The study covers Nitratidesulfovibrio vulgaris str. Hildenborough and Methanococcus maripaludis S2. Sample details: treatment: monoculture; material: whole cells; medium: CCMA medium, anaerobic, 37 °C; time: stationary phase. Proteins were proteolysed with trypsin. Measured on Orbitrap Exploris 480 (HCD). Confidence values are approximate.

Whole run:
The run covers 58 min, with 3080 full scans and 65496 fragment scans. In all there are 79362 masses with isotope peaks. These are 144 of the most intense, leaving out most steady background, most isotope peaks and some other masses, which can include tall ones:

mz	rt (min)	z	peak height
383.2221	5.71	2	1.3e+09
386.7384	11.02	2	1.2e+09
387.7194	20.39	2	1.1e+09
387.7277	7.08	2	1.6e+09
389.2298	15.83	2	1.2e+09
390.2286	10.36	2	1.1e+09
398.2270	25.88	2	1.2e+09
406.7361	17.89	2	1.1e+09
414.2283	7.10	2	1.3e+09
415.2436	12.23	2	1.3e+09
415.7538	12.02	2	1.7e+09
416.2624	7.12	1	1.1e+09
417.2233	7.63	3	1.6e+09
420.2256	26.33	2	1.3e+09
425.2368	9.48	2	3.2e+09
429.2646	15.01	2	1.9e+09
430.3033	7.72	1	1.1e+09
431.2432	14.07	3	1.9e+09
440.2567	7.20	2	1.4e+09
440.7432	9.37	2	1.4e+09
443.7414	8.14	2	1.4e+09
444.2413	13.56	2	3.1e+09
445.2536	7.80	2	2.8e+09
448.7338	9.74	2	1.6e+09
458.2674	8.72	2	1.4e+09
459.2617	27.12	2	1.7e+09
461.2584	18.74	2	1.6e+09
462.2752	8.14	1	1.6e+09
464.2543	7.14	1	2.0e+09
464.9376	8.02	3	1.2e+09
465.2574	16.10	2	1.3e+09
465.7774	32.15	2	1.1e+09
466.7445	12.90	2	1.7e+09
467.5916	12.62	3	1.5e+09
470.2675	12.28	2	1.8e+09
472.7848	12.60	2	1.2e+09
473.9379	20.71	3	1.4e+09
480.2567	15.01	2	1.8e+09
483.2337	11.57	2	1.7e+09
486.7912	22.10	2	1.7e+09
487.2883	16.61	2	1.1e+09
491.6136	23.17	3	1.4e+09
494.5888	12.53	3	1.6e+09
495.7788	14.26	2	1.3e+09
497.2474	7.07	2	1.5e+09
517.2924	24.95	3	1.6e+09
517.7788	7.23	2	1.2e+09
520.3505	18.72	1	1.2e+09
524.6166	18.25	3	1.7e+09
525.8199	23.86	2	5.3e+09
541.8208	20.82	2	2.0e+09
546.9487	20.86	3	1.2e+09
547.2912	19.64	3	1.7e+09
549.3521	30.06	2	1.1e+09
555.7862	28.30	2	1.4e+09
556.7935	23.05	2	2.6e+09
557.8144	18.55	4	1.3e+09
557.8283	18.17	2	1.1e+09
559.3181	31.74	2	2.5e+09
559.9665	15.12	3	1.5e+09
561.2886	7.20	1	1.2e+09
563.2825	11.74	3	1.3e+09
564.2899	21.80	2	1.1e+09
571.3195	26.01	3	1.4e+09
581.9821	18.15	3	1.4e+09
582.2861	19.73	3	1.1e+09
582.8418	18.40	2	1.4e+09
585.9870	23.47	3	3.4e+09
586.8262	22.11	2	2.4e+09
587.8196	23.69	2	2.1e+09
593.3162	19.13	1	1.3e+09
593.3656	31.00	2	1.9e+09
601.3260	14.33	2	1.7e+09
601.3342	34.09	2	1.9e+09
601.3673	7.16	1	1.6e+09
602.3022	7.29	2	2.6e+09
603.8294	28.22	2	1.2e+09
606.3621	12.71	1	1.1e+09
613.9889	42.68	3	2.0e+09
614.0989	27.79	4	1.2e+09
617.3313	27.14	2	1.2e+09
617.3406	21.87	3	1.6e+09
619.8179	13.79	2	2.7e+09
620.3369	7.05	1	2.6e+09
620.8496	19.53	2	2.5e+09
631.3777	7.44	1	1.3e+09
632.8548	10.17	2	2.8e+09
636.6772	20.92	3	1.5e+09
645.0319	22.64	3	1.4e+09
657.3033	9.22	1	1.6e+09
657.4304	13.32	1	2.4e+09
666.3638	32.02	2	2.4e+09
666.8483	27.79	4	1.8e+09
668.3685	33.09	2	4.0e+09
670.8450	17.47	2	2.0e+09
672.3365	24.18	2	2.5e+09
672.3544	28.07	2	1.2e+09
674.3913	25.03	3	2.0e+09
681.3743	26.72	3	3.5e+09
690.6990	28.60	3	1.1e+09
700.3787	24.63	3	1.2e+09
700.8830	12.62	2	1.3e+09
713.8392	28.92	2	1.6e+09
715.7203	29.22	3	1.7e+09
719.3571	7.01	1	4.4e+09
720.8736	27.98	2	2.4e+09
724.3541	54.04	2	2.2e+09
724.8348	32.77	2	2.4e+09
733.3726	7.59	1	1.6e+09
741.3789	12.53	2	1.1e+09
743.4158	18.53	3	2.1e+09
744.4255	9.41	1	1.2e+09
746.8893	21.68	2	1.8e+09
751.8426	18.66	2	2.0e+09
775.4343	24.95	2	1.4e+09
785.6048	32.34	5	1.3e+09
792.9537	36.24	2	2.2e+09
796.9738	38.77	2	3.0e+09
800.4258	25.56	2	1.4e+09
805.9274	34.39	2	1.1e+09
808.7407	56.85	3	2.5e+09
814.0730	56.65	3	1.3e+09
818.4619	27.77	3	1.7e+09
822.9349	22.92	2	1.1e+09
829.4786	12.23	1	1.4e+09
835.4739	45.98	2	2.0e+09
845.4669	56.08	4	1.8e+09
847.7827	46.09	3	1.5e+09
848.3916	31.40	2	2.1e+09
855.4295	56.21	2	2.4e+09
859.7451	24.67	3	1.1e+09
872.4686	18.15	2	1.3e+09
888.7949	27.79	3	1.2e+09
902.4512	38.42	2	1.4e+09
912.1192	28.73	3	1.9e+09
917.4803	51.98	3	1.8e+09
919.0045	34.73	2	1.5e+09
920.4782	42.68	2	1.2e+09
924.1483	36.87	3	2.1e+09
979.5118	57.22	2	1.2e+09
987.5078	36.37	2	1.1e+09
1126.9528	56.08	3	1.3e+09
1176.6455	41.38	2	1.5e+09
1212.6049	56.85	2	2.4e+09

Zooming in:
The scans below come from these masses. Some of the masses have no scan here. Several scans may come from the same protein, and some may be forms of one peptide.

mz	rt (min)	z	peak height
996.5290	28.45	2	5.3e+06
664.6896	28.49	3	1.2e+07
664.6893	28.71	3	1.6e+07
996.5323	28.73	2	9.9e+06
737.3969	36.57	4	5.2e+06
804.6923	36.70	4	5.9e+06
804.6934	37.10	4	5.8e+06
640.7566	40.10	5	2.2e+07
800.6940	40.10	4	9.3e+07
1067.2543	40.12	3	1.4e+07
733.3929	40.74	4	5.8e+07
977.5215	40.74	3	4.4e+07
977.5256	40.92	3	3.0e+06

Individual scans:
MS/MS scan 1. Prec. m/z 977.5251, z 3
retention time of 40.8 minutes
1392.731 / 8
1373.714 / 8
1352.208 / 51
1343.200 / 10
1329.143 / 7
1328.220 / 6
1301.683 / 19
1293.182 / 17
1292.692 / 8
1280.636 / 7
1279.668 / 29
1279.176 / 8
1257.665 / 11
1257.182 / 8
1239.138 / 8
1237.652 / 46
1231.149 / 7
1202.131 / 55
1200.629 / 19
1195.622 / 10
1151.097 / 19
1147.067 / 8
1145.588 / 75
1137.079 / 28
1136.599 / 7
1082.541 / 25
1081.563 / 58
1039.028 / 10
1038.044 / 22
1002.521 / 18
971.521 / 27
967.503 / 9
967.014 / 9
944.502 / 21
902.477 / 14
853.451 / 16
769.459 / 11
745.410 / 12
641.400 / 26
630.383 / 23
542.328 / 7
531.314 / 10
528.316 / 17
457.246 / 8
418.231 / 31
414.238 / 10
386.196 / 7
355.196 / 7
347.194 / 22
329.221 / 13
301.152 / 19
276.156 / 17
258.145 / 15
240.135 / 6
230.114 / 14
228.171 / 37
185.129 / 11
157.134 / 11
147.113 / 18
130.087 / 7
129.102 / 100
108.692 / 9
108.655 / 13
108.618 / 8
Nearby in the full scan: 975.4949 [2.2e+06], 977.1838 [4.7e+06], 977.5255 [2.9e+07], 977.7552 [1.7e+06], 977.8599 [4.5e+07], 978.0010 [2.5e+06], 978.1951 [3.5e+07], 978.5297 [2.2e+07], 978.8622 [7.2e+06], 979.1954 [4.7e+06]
Interpreted peaks:
y1-H2O+: 129.102
y1-NH3+: 130.087
y1+: 147.113
int AI-CO: 157.134
int AI: 185.129
b2+: 228.171
int TQ: 230.114
y2-H2O+: 258.145
y2+: 276.156
int TQA: 301.152
b3+: 329.221
y3+: 347.194
int TQAI: 414.238
y4+: 418.231
b5+: 528.316
y5+: 531.314
y6+: 630.383
b6+: 641.400
y7+: 745.410
b7+: 769.459
y16++: 902.477
y26+++: 944.502
y17++: 967.014
parent-H2O+++: 971.521
y18++: 1002.521
y19++: 1038.044
y20++: 1081.563
y21-NH3++: 1137.079
y21++: 1145.588
b21++: 1151.097
b22++: 1200.629
y22++: 1202.131
y23++: 1237.652
b23++: 1257.182
b24++: 1292.692
y24++: 1301.683
b25++: 1328.220
y25-H2O++: 1343.200
y25++: 1352.208
b26++: 1392.731
Leading candidate: VKTQAIQSAAESTEMLLRIDDVIAAEK
Posterior probability: 0.99
From: Thermosome subunit (groL, A0A2L1CBG1)

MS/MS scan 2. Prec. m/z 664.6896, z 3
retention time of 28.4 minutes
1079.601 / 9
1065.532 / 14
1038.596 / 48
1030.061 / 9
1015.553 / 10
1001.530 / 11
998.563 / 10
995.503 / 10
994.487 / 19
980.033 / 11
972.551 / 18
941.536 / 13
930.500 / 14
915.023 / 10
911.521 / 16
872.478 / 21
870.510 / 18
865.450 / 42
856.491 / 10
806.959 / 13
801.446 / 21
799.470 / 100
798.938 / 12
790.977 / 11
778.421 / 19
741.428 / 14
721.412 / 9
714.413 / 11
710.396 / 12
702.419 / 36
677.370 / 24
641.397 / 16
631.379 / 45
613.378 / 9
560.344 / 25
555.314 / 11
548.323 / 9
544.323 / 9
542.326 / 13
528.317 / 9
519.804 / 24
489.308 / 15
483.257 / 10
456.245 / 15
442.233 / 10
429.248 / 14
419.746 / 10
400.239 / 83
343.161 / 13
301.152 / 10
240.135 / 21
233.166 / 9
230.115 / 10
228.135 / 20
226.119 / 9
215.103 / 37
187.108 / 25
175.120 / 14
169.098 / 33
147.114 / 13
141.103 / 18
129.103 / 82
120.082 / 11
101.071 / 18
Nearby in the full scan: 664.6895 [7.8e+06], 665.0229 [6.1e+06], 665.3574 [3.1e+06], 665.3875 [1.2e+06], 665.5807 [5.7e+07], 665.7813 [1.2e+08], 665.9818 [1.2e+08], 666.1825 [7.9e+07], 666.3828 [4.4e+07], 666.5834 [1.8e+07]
Interpreted peaks:
imm. Q: 101.071
y1+: 175.120
b8-H2O++: 419.746
b5+: 528.317
y4+: 548.323
b11-H2O++: 555.314
b6+: 641.397
y5+: 677.370
y6+: 778.421
y7-CH4SO+: 801.446
b8+: 856.491
y7+: 865.450
y8-CH4SO+: 930.500
y8+: 994.487
b10+: 998.563
y9-CH4SO+: 1001.530
y9+: 1065.532
Leading candidate: VKTQAIQSAAESTEM[Oxidation]LLR
Posterior probability: 0.99
From: Thermosome subunit (groL, A0A2L1CBG1)
Looks chimeric with: VDVQLLKDGKVVASKFDTVDKPAAPAAATQLK, charge 5, m/z 665.58; its peaks: y1+ 147.114, b2+ 215.103, b4+ 442.233, y4+ 489.308, y5+ 560.344, y6+ 631.379, y7+ 702.419, y8+ 799.470, y9+ 870.510, b8+ 911.521, y11+ 1038.596

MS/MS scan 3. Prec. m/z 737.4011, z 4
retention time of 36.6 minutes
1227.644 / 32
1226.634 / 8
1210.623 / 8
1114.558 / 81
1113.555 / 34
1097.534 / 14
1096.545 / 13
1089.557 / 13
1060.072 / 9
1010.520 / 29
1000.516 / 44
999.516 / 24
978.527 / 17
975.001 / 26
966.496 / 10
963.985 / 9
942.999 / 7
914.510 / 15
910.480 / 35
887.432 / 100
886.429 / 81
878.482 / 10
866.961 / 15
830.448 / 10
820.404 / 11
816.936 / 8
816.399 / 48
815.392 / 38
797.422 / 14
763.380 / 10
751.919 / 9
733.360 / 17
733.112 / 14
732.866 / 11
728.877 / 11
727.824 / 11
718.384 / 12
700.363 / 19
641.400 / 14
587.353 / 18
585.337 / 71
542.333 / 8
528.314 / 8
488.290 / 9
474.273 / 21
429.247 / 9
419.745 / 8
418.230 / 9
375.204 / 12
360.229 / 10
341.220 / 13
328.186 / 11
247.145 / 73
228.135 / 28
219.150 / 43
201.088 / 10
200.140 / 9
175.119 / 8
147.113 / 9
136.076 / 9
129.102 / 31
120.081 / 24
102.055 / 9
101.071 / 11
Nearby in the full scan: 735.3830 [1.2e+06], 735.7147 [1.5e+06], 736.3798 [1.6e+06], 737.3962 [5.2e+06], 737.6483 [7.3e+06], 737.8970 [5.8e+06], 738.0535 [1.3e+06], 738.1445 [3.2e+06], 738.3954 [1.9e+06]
Compared with scan 1, this peptide measures about 16.02 Da heavier. The peaks in common include scan 1's b5+, b6+, y1+ and y4+. Shifted by that mass, divided by the ion's charge: that scan's y16++ to 910.480, y18++ to 1010.520, y20++ to 1089.557.
Interpreted peaks:
imm. Q: 101.071
imm. E: 102.055
y1-H2O+: 129.102
y1+: 147.113
y4+: 418.230
b8-H2O++: 419.745
b5+: 528.314
b6+: 641.400
y13++: 751.919
y15++: 866.961
y16-CH4SO++: 878.482
y16++: 910.480
y17-CH4SO++: 942.999
y17-NH3++: 966.496
y17++: 975.001
y18-CH4SO++: 978.527
y18++: 1010.520
y20++: 1089.557
Leading candidate: VKTQAIQSAAESTEM[Oxidation]LLRIDDVIAAEK
Posterior probability: 0.90
From: Thermosome subunit (groL, A0A2L1CBG1)

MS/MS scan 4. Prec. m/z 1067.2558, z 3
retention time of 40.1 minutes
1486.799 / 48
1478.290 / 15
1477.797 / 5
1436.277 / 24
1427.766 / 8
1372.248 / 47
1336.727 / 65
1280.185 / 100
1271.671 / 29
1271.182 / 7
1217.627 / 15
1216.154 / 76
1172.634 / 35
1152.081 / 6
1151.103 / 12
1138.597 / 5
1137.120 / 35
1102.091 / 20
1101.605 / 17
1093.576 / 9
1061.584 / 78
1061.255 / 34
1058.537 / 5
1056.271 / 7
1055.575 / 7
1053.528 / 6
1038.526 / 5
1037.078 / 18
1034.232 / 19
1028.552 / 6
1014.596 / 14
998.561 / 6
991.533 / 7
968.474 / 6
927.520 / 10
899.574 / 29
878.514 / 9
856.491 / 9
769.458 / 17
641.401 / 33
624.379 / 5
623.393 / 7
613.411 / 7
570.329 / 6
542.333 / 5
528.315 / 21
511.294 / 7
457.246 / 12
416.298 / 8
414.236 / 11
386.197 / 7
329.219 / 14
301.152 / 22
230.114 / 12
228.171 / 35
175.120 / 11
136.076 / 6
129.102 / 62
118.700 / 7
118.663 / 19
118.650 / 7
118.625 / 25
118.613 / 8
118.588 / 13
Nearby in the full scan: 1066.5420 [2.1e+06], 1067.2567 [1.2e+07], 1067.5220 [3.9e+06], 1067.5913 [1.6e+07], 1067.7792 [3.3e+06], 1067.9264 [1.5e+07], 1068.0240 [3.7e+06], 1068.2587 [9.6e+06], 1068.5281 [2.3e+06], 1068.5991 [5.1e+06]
Relative to scan 1, this peptide measures about 269.19 Da heavier. Recurring here: that scan's b2+, b3+, b5+, b6+, b7+ and b21++. Shifted by that mass, divided by the ion's charge: scan 1's y1+ to 416.298 (y3+ here), y6+ to 899.574 (y8+ here), y7+ to 1014.596 (y9+ here), y16++ to 1037.078 (y18++ here), y17++ to 1101.605 (y19++ here).
Interpreted peaks:
y1+: 175.120
b2+: 228.171
int TQ: 230.114
int TQA: 301.152
b3+: 329.219
int TQAI: 414.236
y3+: 416.298
b5-NH3+: 511.294
b5+: 528.315
b6-H2O+: 623.393
b6-NH3+: 624.379
b6+: 641.401
b7+: 769.458
b8+: 856.491
y15++: 878.514
y8+: 899.574
b9+: 927.520
y27+++: 991.533
b10+: 998.561
y9+: 1014.596
y18-NH3++: 1028.552
y28+++: 1034.232
y18++: 1037.078
parent-H2O+++: 1061.255
parent-NH3+++: 1061.584
b20++: 1093.576
y19++: 1101.605
y20++: 1137.120
b21++: 1151.103
y21++: 1172.634
y22++: 1216.154
y23-H2O++: 1271.182
y23-NH3++: 1271.671
y23++: 1280.185
y24++: 1336.727
y25++: 1372.248
y26-NH3++: 1427.766
y26++: 1436.277
y27-H2O++: 1477.797
y27-NH3++: 1478.290
y27++: 1486.799
Leading candidate: VKTQAIQSAAESTEMLLRIDDVIAAEKLR
Posterior probability: 0.99
From: Thermosome subunit (groL, A0A2L1CBG1)

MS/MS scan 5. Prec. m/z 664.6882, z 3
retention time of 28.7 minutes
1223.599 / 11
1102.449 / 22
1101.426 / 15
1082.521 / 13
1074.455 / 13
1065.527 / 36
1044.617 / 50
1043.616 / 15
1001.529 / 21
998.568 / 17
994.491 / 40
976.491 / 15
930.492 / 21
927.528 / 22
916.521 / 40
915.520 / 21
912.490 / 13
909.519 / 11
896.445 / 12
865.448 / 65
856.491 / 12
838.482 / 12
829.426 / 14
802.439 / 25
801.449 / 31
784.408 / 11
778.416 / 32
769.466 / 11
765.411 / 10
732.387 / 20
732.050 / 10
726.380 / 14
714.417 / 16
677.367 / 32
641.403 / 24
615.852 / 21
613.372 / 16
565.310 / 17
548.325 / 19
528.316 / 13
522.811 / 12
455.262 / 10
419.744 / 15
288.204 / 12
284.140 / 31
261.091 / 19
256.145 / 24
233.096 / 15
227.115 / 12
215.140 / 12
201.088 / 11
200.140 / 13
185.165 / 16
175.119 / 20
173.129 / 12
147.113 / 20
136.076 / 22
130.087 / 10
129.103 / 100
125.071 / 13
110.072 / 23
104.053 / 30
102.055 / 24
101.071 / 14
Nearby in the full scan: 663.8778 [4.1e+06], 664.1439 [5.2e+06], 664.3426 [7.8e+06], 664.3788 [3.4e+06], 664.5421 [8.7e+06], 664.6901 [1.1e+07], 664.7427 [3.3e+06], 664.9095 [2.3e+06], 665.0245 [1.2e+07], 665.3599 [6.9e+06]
The same precursor as scan 2 and at about the same time. The peaks in common include scan 2's b10+, y1+, y4+, y5+, y6+, y7+, y8+ and y9+.
Interpreted peaks:
imm. Q: 101.071
imm. E: 102.055
imm. M: 104.053
y1+: 175.119
b5-NH3++: 256.145
y2+: 288.204
b8-H2O++: 419.744
b9-H2O++: 455.262
b5+: 528.316
y4+: 548.325
y5-CH4SO+: 613.372
b6+: 641.403
y5+: 677.367
y6-CH4SO+: 714.417
b7+: 769.466
y6+: 778.416
y7-CH4SO+: 801.449
b8-H2O+: 838.482
b8+: 856.491
y7+: 865.448
b9-H2O+: 909.519
b9+: 927.528
y8-CH4SO+: 930.492
y8+: 994.491
b10+: 998.568
y9-CH4SO+: 1001.529
y9+: 1065.527
y11+: 1223.599
Leading candidate: VKTQAIQSAAESTEM[Oxidation]LLR
Posterior probability: 0.99
From: Thermosome subunit (groL, A0A2L1CBG1)

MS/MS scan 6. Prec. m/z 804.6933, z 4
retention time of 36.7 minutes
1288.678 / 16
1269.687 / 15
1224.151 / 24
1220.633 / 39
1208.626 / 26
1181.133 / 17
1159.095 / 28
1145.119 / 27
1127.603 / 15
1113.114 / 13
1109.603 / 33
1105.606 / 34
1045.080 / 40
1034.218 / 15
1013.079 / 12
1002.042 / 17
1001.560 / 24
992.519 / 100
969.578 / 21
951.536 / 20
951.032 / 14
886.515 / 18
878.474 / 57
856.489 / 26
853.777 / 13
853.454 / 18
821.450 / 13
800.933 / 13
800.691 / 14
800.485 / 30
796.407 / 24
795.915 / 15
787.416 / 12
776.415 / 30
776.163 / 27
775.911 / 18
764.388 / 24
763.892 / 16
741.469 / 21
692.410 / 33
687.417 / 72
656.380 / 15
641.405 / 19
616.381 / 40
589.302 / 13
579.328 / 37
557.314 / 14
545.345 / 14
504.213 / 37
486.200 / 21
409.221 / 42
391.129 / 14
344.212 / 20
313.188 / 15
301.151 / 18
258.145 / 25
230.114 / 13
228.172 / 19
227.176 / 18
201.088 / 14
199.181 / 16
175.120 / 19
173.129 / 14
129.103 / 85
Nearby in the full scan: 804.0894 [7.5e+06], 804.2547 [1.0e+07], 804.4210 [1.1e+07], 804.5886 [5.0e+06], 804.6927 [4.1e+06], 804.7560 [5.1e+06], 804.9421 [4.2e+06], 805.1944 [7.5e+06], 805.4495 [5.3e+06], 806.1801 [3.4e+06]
Compared with scan 4, the neutral mass is about 16.00 Da heavier. The peaks in common include that scan's b2+, b6+, b8+ and y1+. Moved by the same mass, divided by the ion's charge: scan 4's b21++ to 1159.095, y15++ to 886.515, y18++ to 1045.080, y19++ to 1109.603, y20++ to 1145.119.
Interpreted peaks:
y1+: 175.120
b2+: 228.172
int SAA: 230.114
int TQA: 301.151
int QAI: 313.188
y6++: 344.212
y4+: 545.345
y5+: 616.381
b6+: 641.405
y6+: 687.417
y21+++: 787.416
b8+: 856.489
y15++: 886.515
y16++: 951.032
y16++ 13C: 951.536
y17++: 1001.560
y18-CH4SO++: 1013.079
y18++: 1045.080
y19++: 1109.603
y20-CH4SO++: 1113.114
b11+: 1127.603
y20++: 1145.119
b21++: 1159.095
b22++: 1208.626
y22++: 1224.151
Leading candidate: VKTQAIQSAAESTEM[Oxidation]LLRIDDVIAAEKLR
Posterior probability: 0.99
From: Thermosome subunit (groL, A0A2L1CBG1)
Looks chimeric with: IGSMDINGELGISFR, charge 2, m/z 804.91; its peaks: b3+ 258.145, y3+ 409.221, b5+ 504.213, y5+ 579.328, y6+ 692.410, y7+ 821.450, y8+ 878.474, y9+ 992.519, y10+ 1105.606, y11+ 1220.633

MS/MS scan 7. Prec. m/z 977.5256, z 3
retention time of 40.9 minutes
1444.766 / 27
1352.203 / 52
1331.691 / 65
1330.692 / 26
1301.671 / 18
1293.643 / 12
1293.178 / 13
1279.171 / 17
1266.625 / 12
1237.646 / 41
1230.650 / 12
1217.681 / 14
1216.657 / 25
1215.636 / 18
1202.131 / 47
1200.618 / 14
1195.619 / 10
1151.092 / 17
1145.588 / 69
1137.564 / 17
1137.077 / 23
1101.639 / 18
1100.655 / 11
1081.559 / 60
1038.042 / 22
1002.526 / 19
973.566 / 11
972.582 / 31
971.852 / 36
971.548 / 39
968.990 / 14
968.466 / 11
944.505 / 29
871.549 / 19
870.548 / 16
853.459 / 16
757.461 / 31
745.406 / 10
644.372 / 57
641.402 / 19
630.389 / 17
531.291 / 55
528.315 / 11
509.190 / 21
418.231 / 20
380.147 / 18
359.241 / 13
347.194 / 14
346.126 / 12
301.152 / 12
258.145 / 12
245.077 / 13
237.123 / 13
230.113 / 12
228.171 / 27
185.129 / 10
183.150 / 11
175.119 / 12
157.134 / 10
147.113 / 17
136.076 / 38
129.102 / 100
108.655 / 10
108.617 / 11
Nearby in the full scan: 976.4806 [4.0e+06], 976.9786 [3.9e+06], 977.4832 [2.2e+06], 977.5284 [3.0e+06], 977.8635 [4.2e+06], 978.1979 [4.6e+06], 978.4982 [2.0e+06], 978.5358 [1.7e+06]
Same precursor as scan 1 and at about the same time. The peaks in common include that scan's y19++, y20++, y21++, y22++, y23++, y24++, y25++ and y26+++.
Interpreted peaks:
y1-H2O+: 129.102
y1+: 147.113
b2+: 228.171
int SAA: 230.113
y2-H2O+: 258.145
int TQA: 301.152
y3+: 347.194
y4+: 418.231
b5+: 528.315
y6+: 630.389
b6+: 641.402
y7+: 745.406
y26+++: 944.505
parent-NH3+++: 971.852
y18++: 1002.526
y19++: 1038.042
y20++: 1081.559
y21-NH3++: 1137.077
y21++: 1145.588
b21++: 1151.092
b22++: 1200.618
y22++: 1202.131
y23++: 1237.646
y24-NH3++: 1293.178
y24++: 1301.671
y25++: 1352.203
Leading candidate: VKTQAIQSAAESTEMLLRIDDVIAAEK
Posterior probability: 0.99
From: Thermosome subunit (groL, A0A2L1CBG1)
Looks chimeric with: YTDELDDETLILGDIAR, charge 2, m/z 976.48; its peaks: y1+ 175.119, y3+ 359.241, b3+ 380.147, b4+ 509.190, y5+ 531.291, y6+ 644.372, y7+ 757.461, y8+ 870.548, y12+ 1330.692

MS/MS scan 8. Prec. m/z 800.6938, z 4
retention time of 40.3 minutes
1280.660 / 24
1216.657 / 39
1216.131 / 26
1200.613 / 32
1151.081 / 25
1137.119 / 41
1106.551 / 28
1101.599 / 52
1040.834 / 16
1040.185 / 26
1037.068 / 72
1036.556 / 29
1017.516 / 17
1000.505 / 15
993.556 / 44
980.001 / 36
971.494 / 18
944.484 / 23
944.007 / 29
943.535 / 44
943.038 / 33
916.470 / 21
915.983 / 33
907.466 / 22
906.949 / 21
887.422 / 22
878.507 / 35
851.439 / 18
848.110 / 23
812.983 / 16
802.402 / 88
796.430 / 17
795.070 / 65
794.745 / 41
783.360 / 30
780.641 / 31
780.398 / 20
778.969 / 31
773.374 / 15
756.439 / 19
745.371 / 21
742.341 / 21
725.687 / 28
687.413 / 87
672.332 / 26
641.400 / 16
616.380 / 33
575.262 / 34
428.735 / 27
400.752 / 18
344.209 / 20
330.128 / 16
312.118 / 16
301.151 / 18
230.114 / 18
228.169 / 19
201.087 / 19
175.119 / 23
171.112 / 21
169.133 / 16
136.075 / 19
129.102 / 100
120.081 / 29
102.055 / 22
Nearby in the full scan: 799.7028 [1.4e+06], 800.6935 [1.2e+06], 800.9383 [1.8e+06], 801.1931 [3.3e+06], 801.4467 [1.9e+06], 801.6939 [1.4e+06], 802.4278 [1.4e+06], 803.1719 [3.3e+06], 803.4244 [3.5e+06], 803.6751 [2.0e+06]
The same neutral mass as scan 4, at another charge and at about the same time. Recurring here: scan 4's b6+, b21++, y1+, y15++, y18++, y19++, y20++ and y22++.
Interpreted peaks:
imm. E: 102.055
y1+: 175.119
b2+: 228.169
int SAA: 230.114
int TQA: 301.151
int DDV: 330.128
y6++: 344.209
y7++: 400.752
y5+: 616.380
b6+: 641.400
y6+: 687.413
y13++: 756.439
parent-NH3++++: 796.430
y14++: 812.983
y15++: 878.507
y16++: 943.038
y16++ 13C: 943.535
y17++: 993.556
y18++: 1037.068
y19++: 1101.599
y20++: 1137.119
b21++: 1151.081
b22++: 1200.613
y22++: 1216.131
Leading candidate: VKTQAIQSAAESTEMLLRIDDVIAAEKLR
Posterior probability: 0.99
From: Thermosome subunit (groL, A0A2L1CBG1)

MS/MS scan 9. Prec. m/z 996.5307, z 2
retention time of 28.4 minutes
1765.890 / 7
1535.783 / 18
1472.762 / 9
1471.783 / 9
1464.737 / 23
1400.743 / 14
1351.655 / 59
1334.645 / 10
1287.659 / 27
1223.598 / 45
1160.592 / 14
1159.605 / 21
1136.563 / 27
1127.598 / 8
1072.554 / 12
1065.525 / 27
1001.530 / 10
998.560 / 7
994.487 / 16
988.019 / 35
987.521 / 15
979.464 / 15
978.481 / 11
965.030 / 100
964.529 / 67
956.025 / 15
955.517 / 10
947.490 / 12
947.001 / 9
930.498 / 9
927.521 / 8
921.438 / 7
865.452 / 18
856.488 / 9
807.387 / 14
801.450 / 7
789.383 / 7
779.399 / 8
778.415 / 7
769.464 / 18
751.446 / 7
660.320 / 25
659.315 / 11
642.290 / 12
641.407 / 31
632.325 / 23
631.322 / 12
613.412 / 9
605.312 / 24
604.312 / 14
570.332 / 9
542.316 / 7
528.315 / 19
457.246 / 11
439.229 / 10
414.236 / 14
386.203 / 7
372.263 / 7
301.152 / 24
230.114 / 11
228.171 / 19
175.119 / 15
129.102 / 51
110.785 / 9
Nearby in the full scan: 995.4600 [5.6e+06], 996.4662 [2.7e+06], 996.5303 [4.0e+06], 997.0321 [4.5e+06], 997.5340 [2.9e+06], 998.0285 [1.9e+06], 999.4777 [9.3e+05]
Same neutral mass as scan 2, at another charge and at about the same time. Recurring here: scan 2's b5+, b8+, b10+, y1+, y6+, y7+, y8+ and y9+.
Interpreted peaks:
y1+: 175.119
b2+: 228.171
int SAA: 230.114
int TQA: 301.152
int TQAI: 414.236
b5+: 528.315
b7-H2O+: 751.446
b7+: 769.464
y6+: 778.415
y7-CH4SO+: 801.450
b8+: 856.488
y7+: 865.452
b9+: 927.521
y17++: 947.001
parent-CH4SO++: 964.529
parent-CH4SO++ 13C: 965.030
parent-H2O++: 987.521
parent-NH3++: 988.019
y8+: 994.487
b10+: 998.560
y9-CH4SO+: 1001.530
y9+: 1065.525
b11+: 1127.598
y10+: 1136.563
y11-CH4SO+: 1159.605
y11+: 1223.598
y12-CH4SO+: 1287.659
y12+: 1351.655
y13-CH4SO+: 1400.743
y13+: 1464.737
y14-CH4SO+: 1471.783
y14+: 1535.783
Leading candidate: VKTQAIQSAAESTEM[Oxidation]LLR
Posterior probability: 0.99
From: Thermosome subunit (groL, A0A2L1CBG1)

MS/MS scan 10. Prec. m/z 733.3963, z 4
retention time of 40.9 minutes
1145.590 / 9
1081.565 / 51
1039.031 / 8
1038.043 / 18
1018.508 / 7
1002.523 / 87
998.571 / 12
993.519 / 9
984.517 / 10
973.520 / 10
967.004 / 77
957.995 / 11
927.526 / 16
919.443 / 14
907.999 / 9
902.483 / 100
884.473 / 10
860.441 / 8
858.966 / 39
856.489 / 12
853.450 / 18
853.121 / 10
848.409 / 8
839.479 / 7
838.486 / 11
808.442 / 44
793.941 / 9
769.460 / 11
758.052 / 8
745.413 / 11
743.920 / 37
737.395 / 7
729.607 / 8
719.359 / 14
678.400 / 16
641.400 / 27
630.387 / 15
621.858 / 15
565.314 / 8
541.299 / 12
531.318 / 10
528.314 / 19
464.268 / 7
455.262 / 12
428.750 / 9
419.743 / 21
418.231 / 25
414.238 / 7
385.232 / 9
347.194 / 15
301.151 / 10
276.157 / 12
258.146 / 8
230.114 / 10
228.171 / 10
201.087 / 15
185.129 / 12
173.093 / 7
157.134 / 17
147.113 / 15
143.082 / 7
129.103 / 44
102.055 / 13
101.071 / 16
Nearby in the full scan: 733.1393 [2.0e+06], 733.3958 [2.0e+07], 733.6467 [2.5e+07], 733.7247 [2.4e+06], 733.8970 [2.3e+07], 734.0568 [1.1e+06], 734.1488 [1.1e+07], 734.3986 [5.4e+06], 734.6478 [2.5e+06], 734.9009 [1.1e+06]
The same neutral mass as scan 7, at another charge and at about the same time. Recurring here: that scan's y3+, y4+, y6+, y7+, y18++, y19++, y20++ and y21++.
Interpreted peaks:
imm. Q: 101.071
imm. E: 102.055
y1-H2O+: 129.103
int AA: 143.082
y1+: 147.113
int AI-CO: 157.134
int AE-CO: 173.093
int AI: 185.129
int AE: 201.087
b2+: 228.171
int TQ: 230.114
y2-H2O+: 258.146
y2+: 276.157
int TQA: 301.151
y3+: 347.194
b7++: 385.232
int TQAI: 414.238
y4+: 418.231
b8-H2O++: 419.743
b8++: 428.750
b9-H2O++: 455.262
b9++: 464.268
b5+: 528.314
y5+: 531.318
y10++: 565.314
y11++: 621.858
y6+: 630.387
b6+: 641.400
y12++: 678.400
y13++: 743.920
y7+: 745.413
b7+: 769.460
y14++: 808.442
b8-H2O+: 838.486
b8+: 856.489
y15++: 858.966
y8+: 860.441
y16++: 902.483
b9+: 927.526
y17-H2O++: 957.995
y17++: 967.004
y9+: 973.520
y18-H2O++: 993.519
b10+: 998.571
y18++: 1002.523
y19++: 1038.043
y20++: 1081.565
y21++: 1145.590
Leading candidate: VKTQAIQSAAESTEMLLRIDDVIAAEK
Posterior probability: 0.99
From: Thermosome subunit (groL, A0A2L1CBG1)

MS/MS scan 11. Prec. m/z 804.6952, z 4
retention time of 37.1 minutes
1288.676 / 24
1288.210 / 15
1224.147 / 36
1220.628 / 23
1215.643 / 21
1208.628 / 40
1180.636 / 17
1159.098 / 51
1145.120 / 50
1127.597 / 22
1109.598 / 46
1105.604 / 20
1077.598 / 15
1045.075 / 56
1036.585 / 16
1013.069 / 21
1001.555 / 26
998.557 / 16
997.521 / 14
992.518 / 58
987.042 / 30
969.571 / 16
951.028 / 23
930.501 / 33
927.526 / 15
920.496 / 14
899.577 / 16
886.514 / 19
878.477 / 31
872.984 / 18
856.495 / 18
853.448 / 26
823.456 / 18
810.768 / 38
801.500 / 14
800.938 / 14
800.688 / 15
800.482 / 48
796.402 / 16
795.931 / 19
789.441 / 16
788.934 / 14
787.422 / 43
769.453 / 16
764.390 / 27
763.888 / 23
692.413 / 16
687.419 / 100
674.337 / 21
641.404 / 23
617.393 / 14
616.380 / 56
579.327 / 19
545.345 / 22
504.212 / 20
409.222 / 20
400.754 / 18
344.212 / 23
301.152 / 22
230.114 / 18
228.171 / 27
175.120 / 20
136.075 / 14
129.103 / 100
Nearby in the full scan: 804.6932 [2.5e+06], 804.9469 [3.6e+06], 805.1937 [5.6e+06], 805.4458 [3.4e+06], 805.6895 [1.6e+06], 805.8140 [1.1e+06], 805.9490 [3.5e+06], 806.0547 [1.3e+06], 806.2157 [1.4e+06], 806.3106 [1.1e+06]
The same precursor as scan 6 and at about the same time. The peaks in common include scan 6's y15++, y16++, y17++, y18++, y19++, y20++, y21+++ and y22++.
Interpreted peaks:
y1+: 175.120
b2+: 228.171
int TQ: 230.114
int TQA: 301.152
y6++: 344.212
y7++: 400.754
y4+: 545.345
y5+: 616.380
b6+: 641.404
y6+: 687.419
b7+: 769.453
y21+++: 787.422
b8+: 856.495
y15++: 886.514
y8+: 899.577
y25+++: 920.496
b9+: 927.526
y16++: 951.028
b10+: 998.557
y17++: 1001.555
y18-CH4SO++: 1013.069
y18++: 1045.075
y19-CH4SO++: 1077.598
y19++: 1109.598
b11+: 1127.597
y20++: 1145.120
b21++: 1159.098
y21++: 1180.636
b22++: 1208.628
y22-NH3++: 1215.643
y22++: 1224.147
Leading candidate: VKTQAIQSAAESTEM[Oxidation]LLRIDDVIAAEKLR
Posterior probability: 0.99
From: Thermosome subunit (groL, A0A2L1CBG1)
Looks chimeric with: IGSMDINGELGISFR, charge 2, m/z 804.91; its peaks: y3+ 409.222, b5+ 504.212, y5+ 579.327, y6+ 692.413, y8+ 878.477, y9+ 992.518, y10+ 1105.604, y11+ 1220.628

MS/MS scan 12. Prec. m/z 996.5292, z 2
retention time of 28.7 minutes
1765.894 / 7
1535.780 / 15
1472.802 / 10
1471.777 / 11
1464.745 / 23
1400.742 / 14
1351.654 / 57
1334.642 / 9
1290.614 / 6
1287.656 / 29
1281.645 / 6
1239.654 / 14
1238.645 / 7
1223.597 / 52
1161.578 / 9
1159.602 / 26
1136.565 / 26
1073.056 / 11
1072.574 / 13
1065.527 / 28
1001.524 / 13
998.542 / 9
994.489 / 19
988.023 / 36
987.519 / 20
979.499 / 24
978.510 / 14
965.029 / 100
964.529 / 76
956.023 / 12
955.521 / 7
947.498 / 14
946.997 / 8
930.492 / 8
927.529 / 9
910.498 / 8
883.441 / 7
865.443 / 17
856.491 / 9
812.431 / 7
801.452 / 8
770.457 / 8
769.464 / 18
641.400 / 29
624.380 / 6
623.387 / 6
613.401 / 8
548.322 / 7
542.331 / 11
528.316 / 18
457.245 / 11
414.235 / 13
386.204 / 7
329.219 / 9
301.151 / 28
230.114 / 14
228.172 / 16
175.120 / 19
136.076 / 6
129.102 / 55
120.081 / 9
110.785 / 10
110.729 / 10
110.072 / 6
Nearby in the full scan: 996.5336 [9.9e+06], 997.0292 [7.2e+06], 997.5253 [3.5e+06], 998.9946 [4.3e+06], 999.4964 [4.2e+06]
Same neutral mass as scan 5, in a different charge state and at about the same time. The peaks in common include that scan's b8+, b9+, y1+, y4+, y7+, y8+, y9+ and y11+.
Interpreted peaks:
y1+: 175.120
b2+: 228.172
int TQ: 230.114
int TQA: 301.151
b3+: 329.219
int TQAI: 414.235
b5+: 528.316
y4+: 548.322
a6+: 613.401
b6-H2O+: 623.387
b6-NH3+: 624.380
b6+: 641.400
b7+: 769.464
y7-CH4SO+: 801.452
b8+: 856.491
y7+: 865.443
b9-NH3+: 910.498
b9+: 927.529
y8-CH4SO+: 930.492
y17++: 946.997
y17++ 13C: 947.498
parent-CH4SO++: 964.529
parent-CH4SO++ 13C: 965.029
parent-H2O++: 987.519
parent-NH3++: 988.023
y8+: 994.489
y9-CH4SO+: 1001.524
y9+: 1065.527
y10+: 1136.565
y11-CH4SO+: 1159.602
y11+: 1223.597
y12-CH4SO+: 1287.656
y12-NH3+: 1334.642
y12+: 1351.654
y13-CH4SO+: 1400.742
y13+: 1464.745
y14-CH4SO+: 1471.777
y14+: 1535.780
Leading candidate: VKTQAIQSAAESTEM[Oxidation]LLR
Posterior probability: 0.99
From: Thermosome subunit (groL, A0A2L1CBG1)

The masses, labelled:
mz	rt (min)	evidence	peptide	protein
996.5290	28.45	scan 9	VKTQAIQSAAESTEM[Oxidation]LLR	groL
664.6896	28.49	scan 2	VKTQAIQSAAESTEM[Oxidation]LLR	groL
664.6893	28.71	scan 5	VKTQAIQSAAESTEM[Oxidation]LLR	groL
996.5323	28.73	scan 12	VKTQAIQSAAESTEM[Oxidation]LLR	groL
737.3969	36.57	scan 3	VKTQAIQSAAESTEM[Oxidation]LLRIDDVIAAEK	groL
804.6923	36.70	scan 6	VKTQAIQSAAESTEM[Oxidation]LLRIDDVIAAEKLR	groL
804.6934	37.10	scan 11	VKTQAIQSAAESTEM[Oxidation]LLRIDDVIAAEKLR	groL
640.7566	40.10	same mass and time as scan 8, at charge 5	VKTQAIQSAAESTEMLLRIDDVIAAEKLR	groL
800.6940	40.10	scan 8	VKTQAIQSAAESTEMLLRIDDVIAAEKLR	groL
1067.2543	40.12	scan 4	VKTQAIQSAAESTEMLLRIDDVIAAEKLR	groL
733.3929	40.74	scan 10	VKTQAIQSAAESTEMLLRIDDVIAAEK	groL
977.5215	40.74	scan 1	VKTQAIQSAAESTEMLLRIDDVIAAEK	groL
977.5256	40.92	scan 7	VKTQAIQSAAESTEMLLRIDDVIAAEK	groL

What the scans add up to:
- Scans 1, 2, 3, 4, 5, 6, 7, 8, 9, 10, 11 and 12: 3 peptides of Thermosome subunit (groL, A0A2L1CBG1). These scans cover residues 494-522 of its 543 residues.